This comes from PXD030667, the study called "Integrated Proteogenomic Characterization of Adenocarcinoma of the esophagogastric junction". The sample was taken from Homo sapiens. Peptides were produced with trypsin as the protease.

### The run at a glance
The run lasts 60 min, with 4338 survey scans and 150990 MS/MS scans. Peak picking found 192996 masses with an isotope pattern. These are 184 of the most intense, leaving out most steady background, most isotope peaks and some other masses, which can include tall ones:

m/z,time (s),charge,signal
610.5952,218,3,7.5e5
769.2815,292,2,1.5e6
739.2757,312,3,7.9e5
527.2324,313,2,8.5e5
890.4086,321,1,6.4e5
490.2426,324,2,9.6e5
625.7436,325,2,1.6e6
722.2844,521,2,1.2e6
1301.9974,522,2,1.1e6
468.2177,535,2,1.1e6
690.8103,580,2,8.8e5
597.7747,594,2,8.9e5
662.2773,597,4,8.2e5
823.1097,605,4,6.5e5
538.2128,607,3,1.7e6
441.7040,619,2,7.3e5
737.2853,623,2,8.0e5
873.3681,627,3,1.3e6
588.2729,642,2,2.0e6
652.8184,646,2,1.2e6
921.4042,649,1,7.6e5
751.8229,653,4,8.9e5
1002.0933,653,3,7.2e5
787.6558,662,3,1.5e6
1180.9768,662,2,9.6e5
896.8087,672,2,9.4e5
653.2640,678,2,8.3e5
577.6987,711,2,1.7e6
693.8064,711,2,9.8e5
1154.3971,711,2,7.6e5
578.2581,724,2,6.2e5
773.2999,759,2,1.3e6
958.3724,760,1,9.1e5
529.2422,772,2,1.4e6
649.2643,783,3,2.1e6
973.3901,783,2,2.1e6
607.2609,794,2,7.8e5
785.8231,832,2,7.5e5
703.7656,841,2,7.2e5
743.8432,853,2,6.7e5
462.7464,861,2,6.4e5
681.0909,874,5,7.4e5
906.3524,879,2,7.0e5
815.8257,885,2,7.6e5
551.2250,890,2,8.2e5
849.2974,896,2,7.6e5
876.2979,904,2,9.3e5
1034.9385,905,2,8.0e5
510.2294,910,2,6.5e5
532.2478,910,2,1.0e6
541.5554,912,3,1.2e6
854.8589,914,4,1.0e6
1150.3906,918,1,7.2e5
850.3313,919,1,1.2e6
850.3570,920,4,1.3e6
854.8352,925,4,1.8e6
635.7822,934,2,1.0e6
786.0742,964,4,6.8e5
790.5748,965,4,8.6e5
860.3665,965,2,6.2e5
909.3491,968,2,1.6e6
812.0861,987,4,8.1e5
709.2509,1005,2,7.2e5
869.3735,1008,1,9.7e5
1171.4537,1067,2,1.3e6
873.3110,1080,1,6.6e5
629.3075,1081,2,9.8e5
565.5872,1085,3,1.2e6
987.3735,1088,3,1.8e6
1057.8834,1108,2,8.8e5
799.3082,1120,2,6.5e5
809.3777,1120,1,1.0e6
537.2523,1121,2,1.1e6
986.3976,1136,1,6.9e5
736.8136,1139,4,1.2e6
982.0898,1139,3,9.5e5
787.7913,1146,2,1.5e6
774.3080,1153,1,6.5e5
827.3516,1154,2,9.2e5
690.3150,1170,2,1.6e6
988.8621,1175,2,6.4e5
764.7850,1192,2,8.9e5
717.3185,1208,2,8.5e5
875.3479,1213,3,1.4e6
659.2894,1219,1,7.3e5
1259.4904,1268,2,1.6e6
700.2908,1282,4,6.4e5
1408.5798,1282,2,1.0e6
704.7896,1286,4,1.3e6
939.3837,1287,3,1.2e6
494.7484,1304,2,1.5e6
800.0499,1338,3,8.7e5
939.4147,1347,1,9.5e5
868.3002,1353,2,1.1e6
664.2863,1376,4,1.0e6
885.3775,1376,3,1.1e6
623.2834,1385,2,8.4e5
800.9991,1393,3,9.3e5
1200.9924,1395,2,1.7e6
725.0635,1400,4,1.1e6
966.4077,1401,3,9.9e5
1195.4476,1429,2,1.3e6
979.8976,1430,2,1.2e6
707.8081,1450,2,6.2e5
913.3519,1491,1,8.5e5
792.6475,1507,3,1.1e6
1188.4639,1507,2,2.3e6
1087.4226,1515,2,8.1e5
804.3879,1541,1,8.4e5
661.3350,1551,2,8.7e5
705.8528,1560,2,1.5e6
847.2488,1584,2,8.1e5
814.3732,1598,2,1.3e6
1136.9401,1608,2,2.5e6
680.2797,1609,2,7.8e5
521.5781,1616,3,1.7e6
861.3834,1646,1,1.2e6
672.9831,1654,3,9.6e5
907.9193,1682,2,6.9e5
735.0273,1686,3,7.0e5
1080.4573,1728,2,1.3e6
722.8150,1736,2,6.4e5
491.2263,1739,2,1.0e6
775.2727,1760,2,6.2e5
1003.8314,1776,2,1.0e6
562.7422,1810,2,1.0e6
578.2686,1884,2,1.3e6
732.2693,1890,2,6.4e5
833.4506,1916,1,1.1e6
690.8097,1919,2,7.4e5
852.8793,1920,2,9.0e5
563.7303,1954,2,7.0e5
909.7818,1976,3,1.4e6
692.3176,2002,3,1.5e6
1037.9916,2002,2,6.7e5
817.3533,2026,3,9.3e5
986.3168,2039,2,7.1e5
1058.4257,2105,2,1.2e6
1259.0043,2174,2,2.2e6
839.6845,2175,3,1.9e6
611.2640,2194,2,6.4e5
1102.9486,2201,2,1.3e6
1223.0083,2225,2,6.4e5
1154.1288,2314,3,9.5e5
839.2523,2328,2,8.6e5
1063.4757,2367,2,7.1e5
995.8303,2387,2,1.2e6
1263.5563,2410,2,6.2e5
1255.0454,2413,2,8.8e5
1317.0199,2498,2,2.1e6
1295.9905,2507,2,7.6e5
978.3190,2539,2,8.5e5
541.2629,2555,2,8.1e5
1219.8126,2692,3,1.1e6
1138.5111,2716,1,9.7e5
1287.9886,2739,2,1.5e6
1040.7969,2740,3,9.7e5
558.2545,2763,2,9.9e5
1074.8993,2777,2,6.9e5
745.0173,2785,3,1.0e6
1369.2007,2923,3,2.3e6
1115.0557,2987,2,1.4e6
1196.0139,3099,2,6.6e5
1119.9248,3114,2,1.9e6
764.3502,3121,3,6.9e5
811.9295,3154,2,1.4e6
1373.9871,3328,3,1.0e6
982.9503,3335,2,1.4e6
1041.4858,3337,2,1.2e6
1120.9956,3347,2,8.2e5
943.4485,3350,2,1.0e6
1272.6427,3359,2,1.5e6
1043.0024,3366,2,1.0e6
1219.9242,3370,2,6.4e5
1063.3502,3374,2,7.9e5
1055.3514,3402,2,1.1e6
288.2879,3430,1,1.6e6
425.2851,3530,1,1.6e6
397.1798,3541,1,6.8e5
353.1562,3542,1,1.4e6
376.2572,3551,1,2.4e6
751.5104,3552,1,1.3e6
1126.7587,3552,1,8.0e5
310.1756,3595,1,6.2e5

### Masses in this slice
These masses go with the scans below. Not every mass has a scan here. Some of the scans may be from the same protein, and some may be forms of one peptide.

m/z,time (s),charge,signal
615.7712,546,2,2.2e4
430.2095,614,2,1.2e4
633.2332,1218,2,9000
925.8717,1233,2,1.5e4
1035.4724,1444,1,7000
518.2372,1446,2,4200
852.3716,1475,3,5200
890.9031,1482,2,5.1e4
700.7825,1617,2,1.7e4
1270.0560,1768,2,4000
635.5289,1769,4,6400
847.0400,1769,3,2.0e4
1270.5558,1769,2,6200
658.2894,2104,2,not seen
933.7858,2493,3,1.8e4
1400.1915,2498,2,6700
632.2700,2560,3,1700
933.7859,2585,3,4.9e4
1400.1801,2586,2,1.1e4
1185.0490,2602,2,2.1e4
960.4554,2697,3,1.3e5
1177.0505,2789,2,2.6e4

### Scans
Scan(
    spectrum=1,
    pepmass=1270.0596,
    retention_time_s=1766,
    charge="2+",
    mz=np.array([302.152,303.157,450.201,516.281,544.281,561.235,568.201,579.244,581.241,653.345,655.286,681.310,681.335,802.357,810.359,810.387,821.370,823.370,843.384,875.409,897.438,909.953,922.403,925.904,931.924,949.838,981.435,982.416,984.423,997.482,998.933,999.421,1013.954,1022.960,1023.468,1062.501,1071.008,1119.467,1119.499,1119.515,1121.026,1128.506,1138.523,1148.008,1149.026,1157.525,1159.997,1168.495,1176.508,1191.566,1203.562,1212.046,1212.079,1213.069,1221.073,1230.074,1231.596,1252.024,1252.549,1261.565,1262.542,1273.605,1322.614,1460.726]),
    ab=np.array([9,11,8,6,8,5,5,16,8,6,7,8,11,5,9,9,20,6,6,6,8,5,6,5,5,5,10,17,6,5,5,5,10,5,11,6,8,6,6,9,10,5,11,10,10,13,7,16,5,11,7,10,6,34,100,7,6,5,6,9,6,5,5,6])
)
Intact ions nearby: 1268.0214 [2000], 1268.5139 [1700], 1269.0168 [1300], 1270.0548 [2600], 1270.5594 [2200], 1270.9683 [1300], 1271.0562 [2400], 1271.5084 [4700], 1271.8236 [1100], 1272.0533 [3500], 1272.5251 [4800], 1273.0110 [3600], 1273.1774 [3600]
Candidate: GMIIEHEGDRPSS[Phospho]KTEIEMDGK
P(correct): 55%
Other possibilities: GMIIEHEGDRPS[Phospho]SKTEIEMDGK (confidence 40%)
The peaks do not settle the modification site.
Source protein: Sodium/calcium exchanger 1 (SLC8A1, P32418)
Fragment matches for the first candidate: 450.201: y4, 579.244: y5, 821.370: y7, 922.403: y8, 1119.499: y19++, 302.152: b3, 544.281: b5, 681.335: b6, 810.387: b7, 982.416: b9, 1138.523: b10, 1322.614: b12, 1168.495: b20++, 561.235: y5-H2O, 1119.515: y10-H3PO4, 1013.954: y18-H3PO4++, 875.409: b16-H3PO4++, 1159.997: b20-NH3++, 1148.008: b21-H3PO4++, 516.281: a5, 653.345: a6, 1221.073: precursor-H3PO4++, 1261.565: precursor-NH3++

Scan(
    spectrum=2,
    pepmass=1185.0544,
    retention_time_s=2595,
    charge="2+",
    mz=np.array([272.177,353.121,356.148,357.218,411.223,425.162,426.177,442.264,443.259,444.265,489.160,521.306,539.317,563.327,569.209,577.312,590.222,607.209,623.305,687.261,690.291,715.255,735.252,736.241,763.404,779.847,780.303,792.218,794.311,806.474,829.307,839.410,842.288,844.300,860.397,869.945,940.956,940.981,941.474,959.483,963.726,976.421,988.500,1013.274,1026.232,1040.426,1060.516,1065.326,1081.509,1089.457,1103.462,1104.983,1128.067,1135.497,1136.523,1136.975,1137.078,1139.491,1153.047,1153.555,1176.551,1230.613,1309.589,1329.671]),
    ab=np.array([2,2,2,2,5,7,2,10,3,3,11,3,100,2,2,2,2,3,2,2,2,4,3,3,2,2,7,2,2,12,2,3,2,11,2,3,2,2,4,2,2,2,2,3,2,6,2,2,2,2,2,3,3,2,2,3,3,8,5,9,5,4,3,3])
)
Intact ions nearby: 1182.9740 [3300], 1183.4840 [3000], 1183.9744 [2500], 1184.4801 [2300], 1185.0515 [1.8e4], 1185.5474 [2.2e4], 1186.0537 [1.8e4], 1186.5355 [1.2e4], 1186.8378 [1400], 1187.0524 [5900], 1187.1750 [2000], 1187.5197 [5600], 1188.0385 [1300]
Candidate: M[Oxidation]PDEPEEPVVAVSS[Phospho]PAVPPPTK
P(correct): 75%
Other possibilities: M[Oxidation]PDEPEEPVVAVS[Phospho]SPAVPPPTK (confidence 15%)
The peaks do not settle the modification site.
Source protein: Bromodomain-containing protein 4 (BRD4, O60885)
Fragment matches for the first candidate: 442.264: y4, 539.317: y5, 806.474: y8, 1060.516: y10, 1230.613: y12, 1329.671: y13, 763.404: y15++, 940.981: y18++, 489.160: b4, 715.255: b6, 844.300: b7, 1040.426: b9, 1139.491: b10, 1309.589: b12, 521.306: y5-H2O, 425.162: b4-CH4SO, 780.303: b7-CH4SO, 976.421: b9-CH4SO, 687.261: a6, 1153.047: precursor-CH4SO++, 1176.551: precursor-NH3++, 941.474: y18++ 13C, 1153.555: precursor-CH4SO++ 13C

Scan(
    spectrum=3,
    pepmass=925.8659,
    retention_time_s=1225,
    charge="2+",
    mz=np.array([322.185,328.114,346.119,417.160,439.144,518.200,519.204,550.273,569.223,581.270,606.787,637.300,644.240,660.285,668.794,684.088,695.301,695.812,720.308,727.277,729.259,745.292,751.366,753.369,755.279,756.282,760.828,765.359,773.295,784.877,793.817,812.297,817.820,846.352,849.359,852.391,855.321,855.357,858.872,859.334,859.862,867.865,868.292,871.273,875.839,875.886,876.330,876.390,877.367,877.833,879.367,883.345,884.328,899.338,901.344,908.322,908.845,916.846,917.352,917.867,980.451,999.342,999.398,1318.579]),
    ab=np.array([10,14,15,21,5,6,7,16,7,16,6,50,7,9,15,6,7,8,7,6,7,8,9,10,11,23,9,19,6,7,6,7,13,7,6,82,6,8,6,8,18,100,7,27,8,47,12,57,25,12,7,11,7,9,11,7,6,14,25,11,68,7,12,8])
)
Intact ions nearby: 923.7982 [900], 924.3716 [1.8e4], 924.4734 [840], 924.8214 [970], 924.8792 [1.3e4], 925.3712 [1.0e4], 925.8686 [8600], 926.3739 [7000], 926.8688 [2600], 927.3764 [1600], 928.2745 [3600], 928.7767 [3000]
Candidate: DTEATS[Phospho]GEGASQSNNFR
P(correct): 95%
Other possibilities: none in contention
Source protein: Zinc finger protein 618 (ZNF618, Q5T7W0)
Fragment matches: 322.185: y2, 550.273: y4, 637.300: y5, 765.359: y6, 852.391: y7, 980.451: y9, 817.820: y15++, 346.119: b3, 417.160: b4, 518.200: b5, 871.273: b8, 999.342: b10, 668.794: y13-H3PO4++, 859.334: y16-H2O++, 328.114: b3-H2O, 644.240: b7-H3PO4, 773.295: b8-H3PO4, 901.344: b10-H3PO4, 916.846: precursor-H2O++, 917.352: precursor-NH3++

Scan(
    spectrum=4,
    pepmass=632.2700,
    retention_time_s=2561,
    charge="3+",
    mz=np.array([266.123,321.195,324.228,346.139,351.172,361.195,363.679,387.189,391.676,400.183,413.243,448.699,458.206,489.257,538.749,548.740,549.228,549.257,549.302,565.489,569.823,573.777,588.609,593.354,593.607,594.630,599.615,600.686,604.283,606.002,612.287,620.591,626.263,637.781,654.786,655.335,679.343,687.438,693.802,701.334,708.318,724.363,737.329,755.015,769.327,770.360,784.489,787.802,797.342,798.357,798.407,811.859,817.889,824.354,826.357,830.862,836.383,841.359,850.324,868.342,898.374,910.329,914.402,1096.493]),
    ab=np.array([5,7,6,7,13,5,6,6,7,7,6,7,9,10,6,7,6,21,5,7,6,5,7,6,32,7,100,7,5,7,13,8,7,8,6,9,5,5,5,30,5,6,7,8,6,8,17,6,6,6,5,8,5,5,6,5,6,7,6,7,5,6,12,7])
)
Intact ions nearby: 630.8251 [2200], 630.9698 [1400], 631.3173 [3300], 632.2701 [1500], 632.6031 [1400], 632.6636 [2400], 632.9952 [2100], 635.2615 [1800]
Candidate: KQHEEFDLS[Phospho]PDQWR
P(correct): 99%
Other possibilities: none in contention
Source protein: Telomerase-binding protein EST1A (SMG6, Q86US8)
Fragment matches: 361.195: y2, 489.257: y3, 604.283: y4, 701.334: y5, 351.172: y5++, 868.342: y6, 914.402: b7, 770.360: y6-H3PO4, 850.324: y6-H2O, 391.676: b6-NH3++, 448.699: b7-H2O++, 1096.493: b9-H3PO4, 654.786: b11-H3PO4++, 811.859: b13-H3PO4++, 599.615: precursor-H3PO4+++, 626.263: precursor-H2O+++, 266.123: internal QH

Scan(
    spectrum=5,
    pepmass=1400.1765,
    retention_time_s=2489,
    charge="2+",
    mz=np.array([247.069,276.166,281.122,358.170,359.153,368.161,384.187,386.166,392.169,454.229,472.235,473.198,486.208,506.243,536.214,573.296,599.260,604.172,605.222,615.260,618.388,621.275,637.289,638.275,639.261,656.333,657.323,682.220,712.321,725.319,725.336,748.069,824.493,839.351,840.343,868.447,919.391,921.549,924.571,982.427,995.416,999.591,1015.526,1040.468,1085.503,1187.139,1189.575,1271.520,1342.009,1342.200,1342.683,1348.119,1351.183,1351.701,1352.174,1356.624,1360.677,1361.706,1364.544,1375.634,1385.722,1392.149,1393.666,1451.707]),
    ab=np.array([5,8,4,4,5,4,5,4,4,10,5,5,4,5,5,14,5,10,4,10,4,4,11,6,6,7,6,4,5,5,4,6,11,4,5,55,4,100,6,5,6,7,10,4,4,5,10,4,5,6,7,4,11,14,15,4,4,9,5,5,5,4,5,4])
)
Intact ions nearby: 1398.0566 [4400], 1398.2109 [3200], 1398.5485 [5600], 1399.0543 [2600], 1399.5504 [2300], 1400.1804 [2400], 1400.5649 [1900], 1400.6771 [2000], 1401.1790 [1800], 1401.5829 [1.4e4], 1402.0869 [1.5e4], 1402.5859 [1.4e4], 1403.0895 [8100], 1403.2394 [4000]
Candidate: NQSPTEAEKPASSSLPSS[Phospho]PPPQLLTR
P(correct): 50%
Other possibilities: NQSPTEAEKPASSSLPS[Phospho]SPPPQLLTR (confidence 5%)
The peaks do not settle the modification site.
Source protein: Nuclear pore complex protein Nup88 (NUP88, Q99567), if the peptide is right
Fragment matches for the first candidate: 276.166: y2, 824.493: y7, 921.549: y8, 1385.722: y12, 1085.503: b21++, 639.261: b6-H2O, 839.351: b8-H2O, 840.343: b8-NH3, 1351.183: precursor-H3PO4++

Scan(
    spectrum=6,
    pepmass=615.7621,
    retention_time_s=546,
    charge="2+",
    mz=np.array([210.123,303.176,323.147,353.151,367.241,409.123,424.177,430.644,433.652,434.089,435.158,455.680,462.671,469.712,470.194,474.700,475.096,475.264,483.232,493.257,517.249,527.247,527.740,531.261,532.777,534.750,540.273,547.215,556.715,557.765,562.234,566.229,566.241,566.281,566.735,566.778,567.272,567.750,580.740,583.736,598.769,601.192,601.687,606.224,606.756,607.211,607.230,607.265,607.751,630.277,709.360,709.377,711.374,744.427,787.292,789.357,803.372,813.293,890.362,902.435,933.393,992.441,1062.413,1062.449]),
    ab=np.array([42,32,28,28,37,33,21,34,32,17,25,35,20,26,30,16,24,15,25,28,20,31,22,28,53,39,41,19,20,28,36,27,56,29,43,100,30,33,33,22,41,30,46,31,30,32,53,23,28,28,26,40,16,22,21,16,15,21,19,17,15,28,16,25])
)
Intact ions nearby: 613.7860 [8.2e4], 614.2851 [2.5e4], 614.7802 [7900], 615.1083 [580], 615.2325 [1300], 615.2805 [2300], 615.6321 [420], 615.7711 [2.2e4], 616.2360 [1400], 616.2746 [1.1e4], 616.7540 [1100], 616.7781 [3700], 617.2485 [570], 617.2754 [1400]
Candidate: APEGS[Phospho]PHGGSVR
P(correct): 99%
Other possibilities: none in contention
Source protein: Zinc finger protein 618 (ZNF618, Q5T7W0)
Fragment matches: 475.264: y5, 709.377: y7, 933.393: y9, 1062.449: y10, 813.293: b8, 531.261: y11-H3PO4++, 424.177: b5-H3PO4, 601.192: b6-H2O, 566.778: precursor-H3PO4++, 606.756: precursor-H2O++, 607.265: precursor-NH3++

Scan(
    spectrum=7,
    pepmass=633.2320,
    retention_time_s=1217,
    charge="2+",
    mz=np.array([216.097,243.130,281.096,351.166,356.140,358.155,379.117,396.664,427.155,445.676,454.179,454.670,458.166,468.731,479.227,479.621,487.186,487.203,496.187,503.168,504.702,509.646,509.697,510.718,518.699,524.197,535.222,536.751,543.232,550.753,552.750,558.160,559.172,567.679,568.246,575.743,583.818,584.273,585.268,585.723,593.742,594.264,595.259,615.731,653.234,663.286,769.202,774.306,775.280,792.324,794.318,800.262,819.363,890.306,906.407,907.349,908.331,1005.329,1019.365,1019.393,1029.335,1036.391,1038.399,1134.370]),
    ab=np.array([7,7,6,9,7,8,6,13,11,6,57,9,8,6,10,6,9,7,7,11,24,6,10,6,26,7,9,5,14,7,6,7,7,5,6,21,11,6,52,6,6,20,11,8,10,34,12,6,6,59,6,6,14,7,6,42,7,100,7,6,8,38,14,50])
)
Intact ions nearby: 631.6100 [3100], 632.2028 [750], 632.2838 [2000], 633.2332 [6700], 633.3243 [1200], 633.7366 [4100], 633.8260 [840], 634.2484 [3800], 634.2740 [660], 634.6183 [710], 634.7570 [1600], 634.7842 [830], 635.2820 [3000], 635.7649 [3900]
Candidate: VHNQDS[Phospho]EDEL
P(correct): 99%
Other possibilities: none in contention
Source protein: BBSome complex assembly protein BBS10 (BBS10, Q8TAM1)
Fragment matches: 1029.335: y8, 479.227: b4, 594.264: b5, 890.306: b7, 1005.329: b8, 503.168: b8++, 1134.370: b9, 243.130: y2-H2O, 358.155: y3-H2O, 487.203: y4-H2O, 663.286: b6-H3PO4, 792.324: b7-H3PO4, 396.664: b7-H3PO4++, 907.349: b8-H3PO4, 454.179: b8-H3PO4++, 1036.391: b9-H3PO4, 518.699: b9-H3PO4++, 559.172: b9-NH3++

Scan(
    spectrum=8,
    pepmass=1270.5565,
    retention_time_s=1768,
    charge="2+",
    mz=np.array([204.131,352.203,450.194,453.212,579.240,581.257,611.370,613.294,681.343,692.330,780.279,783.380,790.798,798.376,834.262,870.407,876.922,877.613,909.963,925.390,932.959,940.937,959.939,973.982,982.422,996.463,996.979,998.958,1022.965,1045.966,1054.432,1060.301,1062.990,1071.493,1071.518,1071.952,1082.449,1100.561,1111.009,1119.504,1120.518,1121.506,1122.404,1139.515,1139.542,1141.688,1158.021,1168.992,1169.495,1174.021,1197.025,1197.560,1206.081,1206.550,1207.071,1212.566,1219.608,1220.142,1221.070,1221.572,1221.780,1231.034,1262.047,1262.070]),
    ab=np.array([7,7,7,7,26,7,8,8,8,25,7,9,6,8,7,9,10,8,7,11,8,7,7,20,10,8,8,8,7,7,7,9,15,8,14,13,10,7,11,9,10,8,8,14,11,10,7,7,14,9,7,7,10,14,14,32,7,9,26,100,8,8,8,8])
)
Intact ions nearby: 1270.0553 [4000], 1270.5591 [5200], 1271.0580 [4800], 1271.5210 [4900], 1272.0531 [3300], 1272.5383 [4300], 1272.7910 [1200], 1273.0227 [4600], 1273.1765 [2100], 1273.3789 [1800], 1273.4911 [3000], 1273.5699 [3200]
Candidate: GMIIEHEGDRPSS[Phospho]KTEIEMDGK at M+1
P(correct): 35%
Other possibilities: GMIIEHEGDRPS[Phospho]SKTEIEMDGK at M+1 (confidence 30%); GMIIEHEGDRPSSKT[Phospho]EIEMDGK at M+1 (confidence 20%)
The peaks do not settle the modification site.
Source protein: Sodium/calcium exchanger 1 (SLC8A1, P32418)
Fragment matches for the first candidate: 204.131: y2, 450.194: y4, 579.240: y5, 692.330: y6, 1119.504: y19++, 681.343: b6, 982.422: b9, 1111.009: b19++, 1197.025: b21++, 1206.550: y11-H3PO4, 1054.432: y18-NH3++, 1120.518: b10-H2O, 1121.506: b10-NH3, 996.463: b18-H3PO4++, 1221.070: precursor-H3PO4++, 1221.572: precursor-H3PO4++ 13C

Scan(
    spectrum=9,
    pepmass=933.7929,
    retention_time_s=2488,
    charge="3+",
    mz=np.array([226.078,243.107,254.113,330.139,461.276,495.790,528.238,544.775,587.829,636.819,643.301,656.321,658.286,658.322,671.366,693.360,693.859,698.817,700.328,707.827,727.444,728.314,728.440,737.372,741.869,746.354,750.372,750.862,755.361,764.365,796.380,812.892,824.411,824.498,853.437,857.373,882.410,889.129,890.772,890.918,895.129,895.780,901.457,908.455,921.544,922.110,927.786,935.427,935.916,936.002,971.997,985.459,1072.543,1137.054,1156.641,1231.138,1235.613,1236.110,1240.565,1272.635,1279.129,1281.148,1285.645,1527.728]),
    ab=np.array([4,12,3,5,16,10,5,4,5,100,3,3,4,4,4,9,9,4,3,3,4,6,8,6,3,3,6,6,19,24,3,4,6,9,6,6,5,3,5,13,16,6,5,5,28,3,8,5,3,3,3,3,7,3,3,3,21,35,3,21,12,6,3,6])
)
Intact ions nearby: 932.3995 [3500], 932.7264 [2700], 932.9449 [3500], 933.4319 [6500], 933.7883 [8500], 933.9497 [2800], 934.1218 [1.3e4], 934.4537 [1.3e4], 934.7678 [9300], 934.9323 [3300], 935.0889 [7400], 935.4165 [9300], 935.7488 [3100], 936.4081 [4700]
Candidate: NQSPTEAEKPASSSLPSS[Phospho]PPPQLLTR
P(correct): 98%
Other possibilities: none in contention
Source protein: Nuclear pore complex protein Nup88 (NUP88, Q99567)
Fragment matches: 727.444: y6, 824.498: y7, 921.544: y8, 461.276: y8++, 544.775: y9++, 1272.635: y11, 636.819: y11++, 693.360: y12++, 971.997: y18++, 1235.613: y23++, 1279.129: y24++, 243.107: b2, 330.139: b3, 528.238: b5, 728.314: b7, 857.373: b8, 985.459: b9, 1240.565: b12, 707.827: b14++, 1527.728: b15, 764.365: b15++, 812.892: b16++, 495.790: y9-H3PO4++, 587.829: y11-H3PO4++, 226.078: b2-NH3, 698.817: b14-H2O++, 755.361: b15-H2O++, 890.918: b18-H3PO4++, 700.328: a7, 927.786: precursor-H2O+++, 656.321: internal PTEAEK, 693.859: y12++ 13C, 1236.110: y23++ 13C

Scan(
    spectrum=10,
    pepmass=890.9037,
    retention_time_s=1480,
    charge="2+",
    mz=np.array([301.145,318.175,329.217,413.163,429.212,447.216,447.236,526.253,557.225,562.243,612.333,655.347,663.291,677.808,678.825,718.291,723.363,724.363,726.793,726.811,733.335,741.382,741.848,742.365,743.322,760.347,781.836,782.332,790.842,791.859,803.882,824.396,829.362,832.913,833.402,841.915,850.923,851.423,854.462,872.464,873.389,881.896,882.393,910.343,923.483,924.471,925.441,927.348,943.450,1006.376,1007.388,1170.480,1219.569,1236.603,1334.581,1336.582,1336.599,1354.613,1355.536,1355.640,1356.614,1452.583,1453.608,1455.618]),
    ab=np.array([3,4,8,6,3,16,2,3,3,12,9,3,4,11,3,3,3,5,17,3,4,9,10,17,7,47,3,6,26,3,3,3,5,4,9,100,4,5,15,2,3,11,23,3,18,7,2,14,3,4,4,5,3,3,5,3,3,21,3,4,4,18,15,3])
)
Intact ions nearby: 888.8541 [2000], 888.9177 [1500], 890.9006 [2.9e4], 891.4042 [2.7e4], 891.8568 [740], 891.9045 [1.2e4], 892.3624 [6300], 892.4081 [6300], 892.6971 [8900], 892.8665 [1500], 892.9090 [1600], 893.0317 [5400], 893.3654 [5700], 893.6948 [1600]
Candidate: SLKPGEELS[Phospho]PTDENGK
P(correct): 99%
Other possibilities: none in contention
Source protein: Aldo-keto reductase family 1 member C3 (AKR1C3, P42330)
Fragment matches: 318.175: y3, 447.216: y4, 562.243: y5, 663.291: y6, 760.347: y7, 927.348: y8, 1355.536: y12, 1452.583: y13, 726.793: y13++, 790.842: y14++, 329.217: b3, 612.333: b6, 741.382: b7, 854.462: b8, 1219.569: b11, 1334.581: b12, 301.145: y3-NH3, 429.212: y4-H2O, 743.322: y7-NH3, 829.362: y8-H3PO4, 1354.613: y13-H3PO4, 677.808: y13-H3PO4++, 718.291: y13-NH3++, 741.848: y14-H3PO4++, 781.836: y14-H2O++, 782.332: y14-NH3++, 723.363: b7-H2O, 724.363: b7-NH3, 923.483: b9-H3PO4, 1236.603: b12-H3PO4, 841.915: precursor-H3PO4++, 881.896: precursor-H2O++, 882.393: precursor-NH3++, 413.163: internal PGEE

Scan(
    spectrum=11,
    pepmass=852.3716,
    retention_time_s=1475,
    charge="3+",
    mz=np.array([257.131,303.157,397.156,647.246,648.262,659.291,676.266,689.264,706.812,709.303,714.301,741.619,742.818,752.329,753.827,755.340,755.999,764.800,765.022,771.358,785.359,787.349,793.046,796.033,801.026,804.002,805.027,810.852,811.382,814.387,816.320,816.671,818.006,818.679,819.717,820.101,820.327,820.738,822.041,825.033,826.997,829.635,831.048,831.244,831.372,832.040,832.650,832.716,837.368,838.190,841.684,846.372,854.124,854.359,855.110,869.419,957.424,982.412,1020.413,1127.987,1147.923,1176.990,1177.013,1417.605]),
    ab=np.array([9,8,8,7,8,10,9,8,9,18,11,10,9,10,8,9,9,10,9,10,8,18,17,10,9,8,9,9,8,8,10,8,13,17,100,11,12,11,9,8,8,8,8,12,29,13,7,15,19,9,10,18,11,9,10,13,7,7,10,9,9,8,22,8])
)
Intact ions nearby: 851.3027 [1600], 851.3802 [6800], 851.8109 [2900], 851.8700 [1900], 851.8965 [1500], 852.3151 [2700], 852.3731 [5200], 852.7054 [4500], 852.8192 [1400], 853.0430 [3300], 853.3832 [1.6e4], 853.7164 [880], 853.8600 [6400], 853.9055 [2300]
Candidate: GMIIEHEGDRPSS[Phospho]KTEIEM[Oxidation]DGK
P(correct): 30%
Other possibilities: GMIIEHEGDRPS[Phospho]SKTEIEM[Oxidation]DGK (confidence 15%); GMIIEHEGDRPSSKT[Phospho]EIEM[Oxidation]DGK (confidence 15%)
The peaks do not settle the modification site.
Source protein: Sodium/calcium exchanger 1 (SLC8A1, P32418), if the peptide is right
Fragment matches for the first candidate: 837.368: y7, 1417.605: y12, 709.303: y12++, 787.349: y13++, 982.412: b9, 820.327: y7-NH3, 957.424: y17-H3PO4++, 819.717: precursor-H3PO4+++, 831.048: precursor-CH4SO+++, 846.372: precursor-H2O+++

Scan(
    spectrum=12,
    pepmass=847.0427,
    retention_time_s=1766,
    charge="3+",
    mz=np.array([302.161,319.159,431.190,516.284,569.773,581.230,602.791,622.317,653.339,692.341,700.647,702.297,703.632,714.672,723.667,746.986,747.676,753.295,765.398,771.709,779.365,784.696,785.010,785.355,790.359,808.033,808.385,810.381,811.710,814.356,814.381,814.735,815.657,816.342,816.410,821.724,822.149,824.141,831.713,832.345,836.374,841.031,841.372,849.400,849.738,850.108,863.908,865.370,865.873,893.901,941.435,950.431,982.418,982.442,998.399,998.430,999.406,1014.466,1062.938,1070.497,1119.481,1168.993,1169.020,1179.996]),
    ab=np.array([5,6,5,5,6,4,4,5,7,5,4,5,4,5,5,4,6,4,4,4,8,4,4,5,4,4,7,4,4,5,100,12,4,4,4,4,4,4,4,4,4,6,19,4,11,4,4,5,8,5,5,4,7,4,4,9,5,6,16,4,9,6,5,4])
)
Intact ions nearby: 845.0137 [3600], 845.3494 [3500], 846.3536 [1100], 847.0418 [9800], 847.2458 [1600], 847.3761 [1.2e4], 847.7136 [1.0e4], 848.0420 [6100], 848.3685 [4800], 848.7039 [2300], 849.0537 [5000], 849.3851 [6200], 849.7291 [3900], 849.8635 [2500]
Candidate: GMIIEHEGDRPSS[Phospho]KTEIEMDGK
P(correct): 40%
Other possibilities: GMIIEHEGDRPSSKT[Phospho]EIEMDGK (confidence 35%); GMIIEHEGDRPS[Phospho]SKTEIEMDGK (confidence 15%)
The peaks do not settle the modification site.
Source protein: Sodium/calcium exchanger 1 (SLC8A1, P32418)
Fragment matches for the first candidate: 319.159: y3, 692.341: y6, 779.365: y13++, 865.370: y15++, 998.430: y17++, 1062.938: y18++, 1119.481: y19++, 810.381: b7, 982.442: b9, 569.773: b10++, 1070.497: y19-H3PO4++, 849.400: b8-H2O, 814.381: precursor-H3PO4+++, 841.031: precursor-H2O+++, 841.372: precursor-NH3+++, 581.230: internal PSS[Phospho]KT, 865.873: y15++ 13C

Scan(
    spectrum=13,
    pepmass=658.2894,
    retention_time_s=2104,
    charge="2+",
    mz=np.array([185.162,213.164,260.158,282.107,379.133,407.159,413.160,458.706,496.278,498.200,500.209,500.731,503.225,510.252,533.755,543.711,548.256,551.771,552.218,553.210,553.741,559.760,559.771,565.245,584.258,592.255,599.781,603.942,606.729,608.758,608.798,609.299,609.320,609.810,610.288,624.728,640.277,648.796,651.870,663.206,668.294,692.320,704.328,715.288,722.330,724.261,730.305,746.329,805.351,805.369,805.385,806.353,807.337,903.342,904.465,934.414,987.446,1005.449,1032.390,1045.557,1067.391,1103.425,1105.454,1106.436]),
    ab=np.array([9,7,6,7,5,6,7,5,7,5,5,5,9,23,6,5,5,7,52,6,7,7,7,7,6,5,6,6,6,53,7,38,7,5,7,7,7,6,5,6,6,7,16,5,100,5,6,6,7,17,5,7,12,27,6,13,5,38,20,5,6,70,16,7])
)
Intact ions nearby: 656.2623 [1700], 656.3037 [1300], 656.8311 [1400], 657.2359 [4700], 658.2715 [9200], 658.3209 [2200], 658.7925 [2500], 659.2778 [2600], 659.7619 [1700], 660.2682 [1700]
Candidate: VLAET[Phospho]PDSFEK
P(correct): 99%
Other possibilities: none in contention
Source protein: Nuclear pore complex protein Nup88 (NUP88, Q99567)
Fragment matches: 510.252: y4, 722.330: y6, 903.342: y7, 1032.390: y8, 1103.425: y9, 552.218: y9++, 608.758: y10++, 213.164: b2, 704.328: y6-H2O, 805.369: y7-H3PO4, 934.414: y8-H3PO4, 1005.449: y9-H3PO4, 503.225: y9-H3PO4++, 543.711: y9-NH3++, 559.771: y10-H3PO4++, 496.278: b5-H3PO4, 185.162: a2, 609.299: precursor-H3PO4++

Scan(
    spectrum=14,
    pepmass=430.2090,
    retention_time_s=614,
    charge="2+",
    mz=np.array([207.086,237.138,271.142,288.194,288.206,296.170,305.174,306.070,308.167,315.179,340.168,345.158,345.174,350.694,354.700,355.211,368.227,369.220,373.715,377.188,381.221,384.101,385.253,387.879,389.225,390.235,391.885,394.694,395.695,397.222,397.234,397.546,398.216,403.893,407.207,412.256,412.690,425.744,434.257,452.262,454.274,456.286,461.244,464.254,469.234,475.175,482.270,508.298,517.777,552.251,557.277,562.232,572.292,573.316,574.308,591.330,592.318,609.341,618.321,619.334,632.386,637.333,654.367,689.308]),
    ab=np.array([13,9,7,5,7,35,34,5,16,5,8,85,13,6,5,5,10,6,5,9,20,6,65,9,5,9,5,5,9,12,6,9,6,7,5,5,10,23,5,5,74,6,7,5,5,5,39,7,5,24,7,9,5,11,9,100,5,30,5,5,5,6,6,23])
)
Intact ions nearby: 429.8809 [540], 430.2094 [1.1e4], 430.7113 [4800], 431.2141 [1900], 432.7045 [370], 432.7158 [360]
Candidate: AVHS[Phospho]PIR
P(correct): 99%
Other possibilities: none in contention
Source protein: [F-actin]-monooxygenase MICAL3 (MICAL3, Q7RTP6)
Fragment matches: 288.206: y2, 385.253: y3, 552.251: y4, 689.308: y5, 345.158: y5++, 394.694: y6++, 308.167: b3, 475.175: b4, 368.227: y3-NH3, 454.274: y4-H3PO4, 591.330: y5-H3PO4, 296.170: y5-H3PO4++, 377.188: b4-H3PO4, 381.221: precursor-H3PO4++

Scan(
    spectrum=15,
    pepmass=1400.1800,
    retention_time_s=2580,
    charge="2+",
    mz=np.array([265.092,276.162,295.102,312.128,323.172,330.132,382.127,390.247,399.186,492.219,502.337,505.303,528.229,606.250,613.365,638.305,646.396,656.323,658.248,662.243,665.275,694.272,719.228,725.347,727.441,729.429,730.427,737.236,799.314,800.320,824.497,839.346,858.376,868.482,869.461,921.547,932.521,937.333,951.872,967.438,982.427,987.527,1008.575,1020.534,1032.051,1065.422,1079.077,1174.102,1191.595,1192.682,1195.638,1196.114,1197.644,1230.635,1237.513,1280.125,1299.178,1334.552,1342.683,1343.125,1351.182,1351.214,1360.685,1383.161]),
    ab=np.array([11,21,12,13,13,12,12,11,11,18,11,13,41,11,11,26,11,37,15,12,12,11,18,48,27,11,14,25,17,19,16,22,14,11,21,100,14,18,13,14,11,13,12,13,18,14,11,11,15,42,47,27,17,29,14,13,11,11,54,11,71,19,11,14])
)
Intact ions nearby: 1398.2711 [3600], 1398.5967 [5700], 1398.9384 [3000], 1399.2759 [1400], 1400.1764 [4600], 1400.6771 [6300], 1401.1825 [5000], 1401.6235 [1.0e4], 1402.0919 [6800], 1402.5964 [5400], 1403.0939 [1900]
Same neutral mass as scan 9, in a different charge state, but 2 min later. A modification may sit on another residue here, which would move the fragments between the two sites. Recurring here: scan 9's y6, y7 and y8.
Candidate: NQS[Phospho]PTEAEKPASSSLPSSPPPQLLTR
P(correct): 85%
Other possibilities: none in contention
Source protein: Nuclear pore complex protein Nup88 (NUP88, Q99567)
Fragment matches: 276.162: y2, 502.337: y4, 727.441: y6, 824.497: y7, 921.547: y8, 1008.575: y9, 1192.682: y11, 1032.051: y20++, 1195.638: y23++, 737.236: b6, 937.333: b8, 1065.422: b9, 613.365: y5-NH3, 987.527: y19-H2O++, 312.128: b3-H3PO4, 719.228: b6-H2O, 839.346: b8-H3PO4, 967.438: b9-H3PO4, 1351.182: precursor-H3PO4++, 323.172: internal PPQ, 399.186: internal PTEA, 528.229: internal PTEAE, 656.323: internal PTEAEK

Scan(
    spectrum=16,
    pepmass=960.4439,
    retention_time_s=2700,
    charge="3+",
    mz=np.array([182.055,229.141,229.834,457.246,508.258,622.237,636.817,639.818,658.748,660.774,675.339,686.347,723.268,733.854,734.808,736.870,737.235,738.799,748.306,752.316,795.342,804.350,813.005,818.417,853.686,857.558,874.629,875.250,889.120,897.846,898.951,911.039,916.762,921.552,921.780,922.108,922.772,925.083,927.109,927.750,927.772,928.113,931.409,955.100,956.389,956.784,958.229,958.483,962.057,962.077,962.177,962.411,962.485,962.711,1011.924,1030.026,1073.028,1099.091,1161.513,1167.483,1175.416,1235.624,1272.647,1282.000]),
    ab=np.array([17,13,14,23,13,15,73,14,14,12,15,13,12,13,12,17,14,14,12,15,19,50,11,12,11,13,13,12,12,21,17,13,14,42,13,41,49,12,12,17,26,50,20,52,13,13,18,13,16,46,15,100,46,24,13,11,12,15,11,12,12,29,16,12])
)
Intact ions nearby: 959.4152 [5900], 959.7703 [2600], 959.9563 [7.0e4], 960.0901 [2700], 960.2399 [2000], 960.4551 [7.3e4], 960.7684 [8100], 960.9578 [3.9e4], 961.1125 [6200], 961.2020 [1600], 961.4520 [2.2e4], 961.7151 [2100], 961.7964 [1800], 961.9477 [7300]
Candidate: NQS[Phospho]PTEAEKPASSSLPSS[Phospho]PPPQLLTR
P(correct): 20%
Other possibilities: NQSPTEAEKPAS[Phospho]SSLPSS[Phospho]PPPQLLTR (confidence 15%); NQSPTEAEKPASS[Phospho]SLPSS[Phospho]PPPQLLTR (confidence 5%)
The peaks do not settle the modification site.
Source protein: Nuclear pore complex protein Nup88 (NUP88, Q99567), if the peptide is right
Fragment matches for the first candidate: 921.552: y8, 1272.647: y11, 636.817: y11++, 736.870: y13++, 1235.624: y23++, 660.774: b12++, 804.350: b15++, 898.951: y17-H2O++, 738.799: b14-H2O++, 795.342: b15-H2O++, 927.772: precursor-H3PO4+++, 928.113: precursor-H3PO4+++ 13C

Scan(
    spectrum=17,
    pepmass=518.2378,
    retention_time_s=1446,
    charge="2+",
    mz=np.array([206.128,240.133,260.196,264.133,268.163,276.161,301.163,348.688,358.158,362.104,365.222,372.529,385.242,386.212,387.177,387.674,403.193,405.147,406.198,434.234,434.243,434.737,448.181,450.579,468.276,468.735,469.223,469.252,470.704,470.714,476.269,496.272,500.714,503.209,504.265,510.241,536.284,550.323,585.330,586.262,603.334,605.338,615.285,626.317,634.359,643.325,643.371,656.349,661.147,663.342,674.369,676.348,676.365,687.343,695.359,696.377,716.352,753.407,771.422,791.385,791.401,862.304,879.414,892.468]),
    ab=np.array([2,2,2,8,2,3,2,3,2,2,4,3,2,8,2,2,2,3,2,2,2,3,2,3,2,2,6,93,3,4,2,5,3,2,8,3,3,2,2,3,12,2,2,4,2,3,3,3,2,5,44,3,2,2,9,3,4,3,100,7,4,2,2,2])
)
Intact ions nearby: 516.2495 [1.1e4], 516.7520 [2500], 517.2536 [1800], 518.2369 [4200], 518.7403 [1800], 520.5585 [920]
Candidate: S[Phospho]PPAVVEEK
P(correct): 99%
Other possibilities: none in contention
Source protein: Zinc finger protein 618 (ZNF618, Q5T7W0)
Fragment matches: 276.161: y2, 504.265: y4, 603.334: y5, 674.369: y6, 771.422: y7, 386.212: y7++, 434.737: y8++, 362.104: b3, 585.330: y5-H2O, 656.349: y6-H2O, 753.407: y7-H2O, 264.133: b3-H3PO4, 434.243: b5-H3PO4, 791.401: b8-H3PO4, 469.252: precursor-H3PO4++, 268.163: internal PAV, 358.158: internal VEE, 496.272: internal PAVVE

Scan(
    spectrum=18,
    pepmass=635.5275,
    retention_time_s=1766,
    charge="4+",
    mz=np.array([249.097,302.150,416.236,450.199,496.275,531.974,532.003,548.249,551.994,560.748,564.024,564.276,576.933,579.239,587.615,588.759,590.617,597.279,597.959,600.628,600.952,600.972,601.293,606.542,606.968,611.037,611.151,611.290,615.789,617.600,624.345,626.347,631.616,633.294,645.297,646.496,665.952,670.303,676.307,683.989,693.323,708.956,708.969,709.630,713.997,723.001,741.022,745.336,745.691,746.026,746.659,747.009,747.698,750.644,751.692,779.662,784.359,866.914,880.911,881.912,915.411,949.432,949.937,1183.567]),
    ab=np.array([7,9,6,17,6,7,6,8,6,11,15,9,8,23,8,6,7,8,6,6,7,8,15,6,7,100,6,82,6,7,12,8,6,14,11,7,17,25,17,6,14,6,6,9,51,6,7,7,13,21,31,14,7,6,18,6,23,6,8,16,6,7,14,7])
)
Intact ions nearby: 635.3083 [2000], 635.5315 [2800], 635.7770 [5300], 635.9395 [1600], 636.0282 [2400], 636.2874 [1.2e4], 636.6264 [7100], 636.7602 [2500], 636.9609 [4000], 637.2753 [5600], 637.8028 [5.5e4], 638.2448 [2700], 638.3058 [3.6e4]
Candidate: GMIIEHEGDRPSS[Phospho]KTEIEMDGK
P(correct): 35%
Other possibilities: GMIIEHEGDRPS[Phospho]SKTEIEMDGK (confidence 30%); GMIIEHEGDRPSSKT[Phospho]EIEMDGK (confidence 25%)
The peaks do not settle the modification site.
Source protein: Sodium/calcium exchanger 1 (SLC8A1, P32418)
Fragment matches for the first candidate: 450.199: y4, 579.239: y5, 665.952: y17+++, 708.969: y18+++, 746.659: y19+++, 784.359: y20+++, 302.150: b3, 880.911: y16-H3PO4++, 949.432: y17-H3PO4++, 915.411: b16-H2O++, 611.037: precursor-H3PO4++++, 611.290: precursor-H3PO4++++ 13C, 949.937: y17-H3PO4++ 13C

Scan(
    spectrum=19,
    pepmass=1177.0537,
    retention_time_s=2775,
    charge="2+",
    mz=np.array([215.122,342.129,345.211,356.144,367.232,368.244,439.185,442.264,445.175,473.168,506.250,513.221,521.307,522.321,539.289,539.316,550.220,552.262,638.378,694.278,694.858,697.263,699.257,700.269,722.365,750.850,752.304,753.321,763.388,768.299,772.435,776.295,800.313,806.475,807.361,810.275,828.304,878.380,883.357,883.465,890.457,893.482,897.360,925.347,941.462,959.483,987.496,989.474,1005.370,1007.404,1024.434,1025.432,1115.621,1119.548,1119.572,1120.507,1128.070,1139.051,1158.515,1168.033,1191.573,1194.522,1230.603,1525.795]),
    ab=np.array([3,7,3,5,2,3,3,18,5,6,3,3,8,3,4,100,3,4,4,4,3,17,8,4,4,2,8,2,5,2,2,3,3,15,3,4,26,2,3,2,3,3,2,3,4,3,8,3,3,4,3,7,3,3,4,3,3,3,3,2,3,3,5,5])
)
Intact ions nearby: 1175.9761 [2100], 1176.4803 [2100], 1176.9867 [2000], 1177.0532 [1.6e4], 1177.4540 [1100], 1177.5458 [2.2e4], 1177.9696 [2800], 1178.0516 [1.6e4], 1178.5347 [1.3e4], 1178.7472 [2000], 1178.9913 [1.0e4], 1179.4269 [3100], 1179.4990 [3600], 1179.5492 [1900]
Candidate: MPDEPEEPVVAVSS[Phospho]PAVPPPTK
P(correct): 80%
Other possibilities: MPDEPEEPVVAVS[Phospho]SPAVPPPTK (confidence 20%)
The peaks do not settle the modification site.
Source protein: Bromodomain-containing protein 4 (BRD4, O60885)
Fragment matches for the first candidate: 345.211: y3, 442.264: y4, 539.316: y5, 638.378: y6, 806.475: y8, 1230.603: y12, 1525.795: y15, 473.168: b4, 699.257: b6, 828.304: b7, 925.347: b8, 1024.434: b9, 1194.522: b11, 521.307: y5-H2O, 445.175: a4, 800.313: a7, 897.360: a8, 1128.070: precursor-H3PO4++, 1168.033: precursor-H2O++, 342.129: internal PDE, 356.144: internal EPE, 367.232: internal PVVA, 552.262: internal PEEPV, 697.263: internal PDEPEE

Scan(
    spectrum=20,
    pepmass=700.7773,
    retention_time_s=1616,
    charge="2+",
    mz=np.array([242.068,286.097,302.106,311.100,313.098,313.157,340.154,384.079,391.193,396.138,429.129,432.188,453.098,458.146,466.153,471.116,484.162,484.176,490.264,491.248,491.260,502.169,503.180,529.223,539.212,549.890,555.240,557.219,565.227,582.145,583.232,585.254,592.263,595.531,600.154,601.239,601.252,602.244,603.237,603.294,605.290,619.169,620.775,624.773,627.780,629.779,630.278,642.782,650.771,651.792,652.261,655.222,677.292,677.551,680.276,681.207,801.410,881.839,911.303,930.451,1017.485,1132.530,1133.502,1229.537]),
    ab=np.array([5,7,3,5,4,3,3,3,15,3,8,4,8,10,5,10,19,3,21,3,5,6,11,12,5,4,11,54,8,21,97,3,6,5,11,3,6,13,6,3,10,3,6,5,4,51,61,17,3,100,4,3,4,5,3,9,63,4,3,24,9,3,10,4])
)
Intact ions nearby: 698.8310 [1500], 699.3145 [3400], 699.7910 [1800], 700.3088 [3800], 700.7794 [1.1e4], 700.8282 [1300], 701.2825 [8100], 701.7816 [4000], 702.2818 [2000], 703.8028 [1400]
Candidate: TS[Phospho]DSEVPDVESR
P(correct): 80%
Other possibilities: T[Phospho]SDSEVPDVESR (confidence 15%)
The peaks do not settle the modification site.
Source protein: Protein phosphatase 1 regulatory subunit 21 (PPP1R21, Q6ZMI0)
Fragment matches for the first candidate: 391.193: y3, 490.264: y4, 605.290: y5, 801.410: y7, 930.451: y8, 1017.485: y9, 1132.530: y10, 384.079: b3, 471.116: b4, 600.154: b5, 911.303: b8, 453.098: b4-H2O, 502.169: b5-H3PO4, 582.145: b5-H2O, 601.252: b6-H3PO4, 681.207: b6-H2O, 651.792: precursor-H3PO4++

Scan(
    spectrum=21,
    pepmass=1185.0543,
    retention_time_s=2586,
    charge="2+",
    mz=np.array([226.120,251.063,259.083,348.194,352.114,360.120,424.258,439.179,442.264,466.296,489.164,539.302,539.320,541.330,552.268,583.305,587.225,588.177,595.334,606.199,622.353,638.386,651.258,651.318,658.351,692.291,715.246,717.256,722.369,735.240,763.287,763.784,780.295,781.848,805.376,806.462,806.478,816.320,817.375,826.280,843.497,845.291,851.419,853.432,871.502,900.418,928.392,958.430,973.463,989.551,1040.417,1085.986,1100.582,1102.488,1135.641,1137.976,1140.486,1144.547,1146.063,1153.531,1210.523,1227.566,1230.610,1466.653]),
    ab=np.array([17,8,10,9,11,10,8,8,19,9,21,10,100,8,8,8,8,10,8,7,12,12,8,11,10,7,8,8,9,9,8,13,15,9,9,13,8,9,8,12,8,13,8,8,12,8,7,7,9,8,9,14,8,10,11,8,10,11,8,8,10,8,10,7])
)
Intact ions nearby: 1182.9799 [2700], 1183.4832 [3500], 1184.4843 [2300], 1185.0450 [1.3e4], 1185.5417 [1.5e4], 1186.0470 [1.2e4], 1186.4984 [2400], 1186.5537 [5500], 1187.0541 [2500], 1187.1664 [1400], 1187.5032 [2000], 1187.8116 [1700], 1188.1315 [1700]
Candidate: M[Oxidation]PDEPEEPVVAVSS[Phospho]PAVPPPTK
P(correct): 90%
Other possibilities: M[Oxidation]PDEPEEPVVAVS[Phospho]SPAVPPPTK (confidence 10%)
The peaks do not settle the modification site.
Source protein: Bromodomain-containing protein 4 (BRD4, O60885)
Fragment matches for the first candidate: 442.264: y4, 539.320: y5, 638.386: y6, 806.478: y8, 973.463: y9, 1230.610: y12, 360.120: b3, 489.164: b4, 715.246: b6, 1040.417: b9, 1210.523: b11, 424.258: y4-H2O, 651.258: b6-CH4SO, 826.280: b7-H2O, 439.179: internal PDEP

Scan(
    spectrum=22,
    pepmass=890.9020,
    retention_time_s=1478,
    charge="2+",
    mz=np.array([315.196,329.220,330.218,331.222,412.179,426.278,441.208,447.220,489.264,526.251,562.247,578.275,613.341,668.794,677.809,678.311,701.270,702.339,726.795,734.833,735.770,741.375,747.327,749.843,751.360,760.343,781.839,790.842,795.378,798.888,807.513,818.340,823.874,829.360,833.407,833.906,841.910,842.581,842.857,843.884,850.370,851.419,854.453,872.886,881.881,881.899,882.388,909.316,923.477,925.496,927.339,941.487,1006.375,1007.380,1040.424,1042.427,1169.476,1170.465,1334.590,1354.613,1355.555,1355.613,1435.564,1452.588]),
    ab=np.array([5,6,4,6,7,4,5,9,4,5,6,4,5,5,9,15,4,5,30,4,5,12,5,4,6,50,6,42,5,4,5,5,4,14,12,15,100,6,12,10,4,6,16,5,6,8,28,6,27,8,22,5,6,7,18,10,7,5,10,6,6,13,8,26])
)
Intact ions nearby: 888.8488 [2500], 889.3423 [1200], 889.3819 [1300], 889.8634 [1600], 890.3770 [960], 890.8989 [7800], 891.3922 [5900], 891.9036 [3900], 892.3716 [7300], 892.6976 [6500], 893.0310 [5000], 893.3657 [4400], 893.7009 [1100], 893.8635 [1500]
The same precursor as scan 10 and at about the same time. Shared peaks include scan 10's y4, y5, y7, y8, y12, y13, y13++ and y14++.
Candidate: SLKPGEELS[Phospho]PTDENGK
P(correct): 95%
Other possibilities: none in contention
Source protein: Aldo-keto reductase family 1 member C3 (AKR1C3, P42330)
Fragment matches: 447.220: y4, 562.247: y5, 760.343: y7, 927.339: y8, 1040.424: y9, 1169.476: y10, 1355.555: y12, 1452.588: y13, 726.795: y13++, 790.842: y14++, 329.220: b3, 426.278: b4, 741.375: b7, 854.453: b8, 1334.590: b12, 829.360: y8-H3PO4, 1354.613: y13-H3PO4, 1435.564: y13-NH3, 677.809: y13-H3PO4++, 781.839: y14-H2O++, 923.477: b9-H3PO4, 841.910: precursor-H3PO4++, 881.899: precursor-H2O++, 882.388: precursor-NH3++, 526.251: internal PGEEL, 678.311: y13-H3PO4++ 13C

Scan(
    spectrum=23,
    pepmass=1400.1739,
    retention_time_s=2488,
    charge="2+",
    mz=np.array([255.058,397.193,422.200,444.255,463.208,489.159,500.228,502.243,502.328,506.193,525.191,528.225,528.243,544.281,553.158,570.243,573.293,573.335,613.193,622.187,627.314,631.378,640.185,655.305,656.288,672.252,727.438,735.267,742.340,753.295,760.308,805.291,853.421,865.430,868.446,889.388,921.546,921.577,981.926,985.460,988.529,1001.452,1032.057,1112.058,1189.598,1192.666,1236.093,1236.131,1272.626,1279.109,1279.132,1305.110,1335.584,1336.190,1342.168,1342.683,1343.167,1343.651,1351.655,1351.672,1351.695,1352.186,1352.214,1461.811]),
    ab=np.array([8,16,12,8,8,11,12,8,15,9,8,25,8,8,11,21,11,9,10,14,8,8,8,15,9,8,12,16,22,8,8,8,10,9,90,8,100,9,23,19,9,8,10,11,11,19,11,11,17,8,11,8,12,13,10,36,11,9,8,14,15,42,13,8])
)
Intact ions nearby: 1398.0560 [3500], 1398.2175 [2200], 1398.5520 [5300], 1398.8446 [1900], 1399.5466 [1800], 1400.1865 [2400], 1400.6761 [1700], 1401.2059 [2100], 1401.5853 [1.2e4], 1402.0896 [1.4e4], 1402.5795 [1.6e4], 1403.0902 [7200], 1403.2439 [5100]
Candidate: NQSPTEAEKPASSSLPSS[Phospho]PPPQLLTR
P(correct): 30%
Other possibilities: NQSPTEAEKPASS[Phospho]SLPSSPPPQLLTR (confidence 25%); NQSPTEAEKPASSS[Phospho]LPSSPPPQLLTR (confidence 25%); NQSPTEAEKPAS[Phospho]SSLPSSPPPQLLTR (confidence 5%)
The peaks do not settle the modification site.
Source protein: Nuclear pore complex protein Nup88 (NUP88, Q99567)
Fragment matches for the first candidate: 502.328: y4, 727.438: y6, 921.546: y8, 1272.626: y11, 1279.132: y24++, 1343.167: y25++, 528.243: b5, 985.460: b9, 1461.811: y14-H3PO4, 655.305: b13-H2O++, 528.225: internal PTEAE

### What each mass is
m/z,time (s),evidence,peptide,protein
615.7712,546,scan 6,APEGS[Phospho]PHGGSVR,ZNF618
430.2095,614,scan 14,AVHS[Phospho]PIR,MICAL3
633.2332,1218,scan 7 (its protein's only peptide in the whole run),VHNQDS[Phospho]EDEL,BBS10 (rests on one peptide)
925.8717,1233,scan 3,DTEATS[Phospho]GEGASQSNNFR,ZNF618
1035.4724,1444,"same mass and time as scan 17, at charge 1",S[Phospho]PPAVVEEK,ZNF618
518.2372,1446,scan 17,S[Phospho]PPAVVEEK,ZNF618
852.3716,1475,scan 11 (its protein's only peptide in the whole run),GMIIEHEGDRPSS[Phospho]KTEIEM[Oxidation]DGK (only a guess),"SLC8A1, if the peptide is right (rests on one peptide)"
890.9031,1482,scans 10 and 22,SLKPGEELS[Phospho]PTDENGK,AKR1C3
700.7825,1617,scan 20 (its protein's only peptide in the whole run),TS[Phospho]DSEVPDVESR (site uncertain),PPP1R21 (rests on one peptide)
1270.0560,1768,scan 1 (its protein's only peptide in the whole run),GMIIEHEGDRPSS[Phospho]KTEIEMDGK (site uncertain),SLC8A1 (rests on one peptide)
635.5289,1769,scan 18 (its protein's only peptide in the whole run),GMIIEHEGDRPSS[Phospho]KTEIEMDGK (site uncertain),SLC8A1 (rests on one peptide)
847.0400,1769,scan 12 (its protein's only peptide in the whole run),GMIIEHEGDRPSS[Phospho]KTEIEMDGK (site uncertain),SLC8A1 (rests on one peptide)
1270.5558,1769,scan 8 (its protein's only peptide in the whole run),GMIIEHEGDRPSS[Phospho]KTEIEMDGK at M+1 (site uncertain),SLC8A1 (rests on one peptide)
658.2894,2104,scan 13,VLAET[Phospho]PDSFEK,NUP88
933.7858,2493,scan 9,NQSPTEAEKPASSSLPSS[Phospho]PPPQLLTR,NUP88
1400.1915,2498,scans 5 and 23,NQSPTEAEKPASSSLPSS[Phospho]PPPQLLTR (only a guess),"NUP88, if the peptide is right"
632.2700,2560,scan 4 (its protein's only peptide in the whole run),KQHEEFDLS[Phospho]PDQWR,SMG6 (rests on one peptide)
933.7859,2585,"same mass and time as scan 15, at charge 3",NQS[Phospho]PTEAEKPASSSLPSSPPPQLLTR,NUP88
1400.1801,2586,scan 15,NQS[Phospho]PTEAEKPASSSLPSSPPPQLLTR,NUP88
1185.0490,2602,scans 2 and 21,M[Oxidation]PDEPEEPVVAVSS[Phospho]PAVPPPTK (site uncertain),BRD4
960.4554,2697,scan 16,NQS[Phospho]PTEAEKPASSSLPSS[Phospho]PPPQLLTR (only a guess),"NUP88, if the peptide is right"
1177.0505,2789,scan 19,MPDEPEEPVVAVSS[Phospho]PAVPPPTK (site uncertain),BRD4

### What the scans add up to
- Scans 3, 6 and 17: 3 peptides of Zinc finger protein 618 (ZNF618, Q5T7W0). These scans cover residues 116-127, 171-187 and 429-437 of its 954 residues.
- Scans 9, 13, 15 and 23: 2 peptides of Nuclear pore complex protein Nup88 (NUP88, Q99567). These scans cover residues 33-58 and 521-531 of its 741 residues. Scans 5 and 16 may belong here too.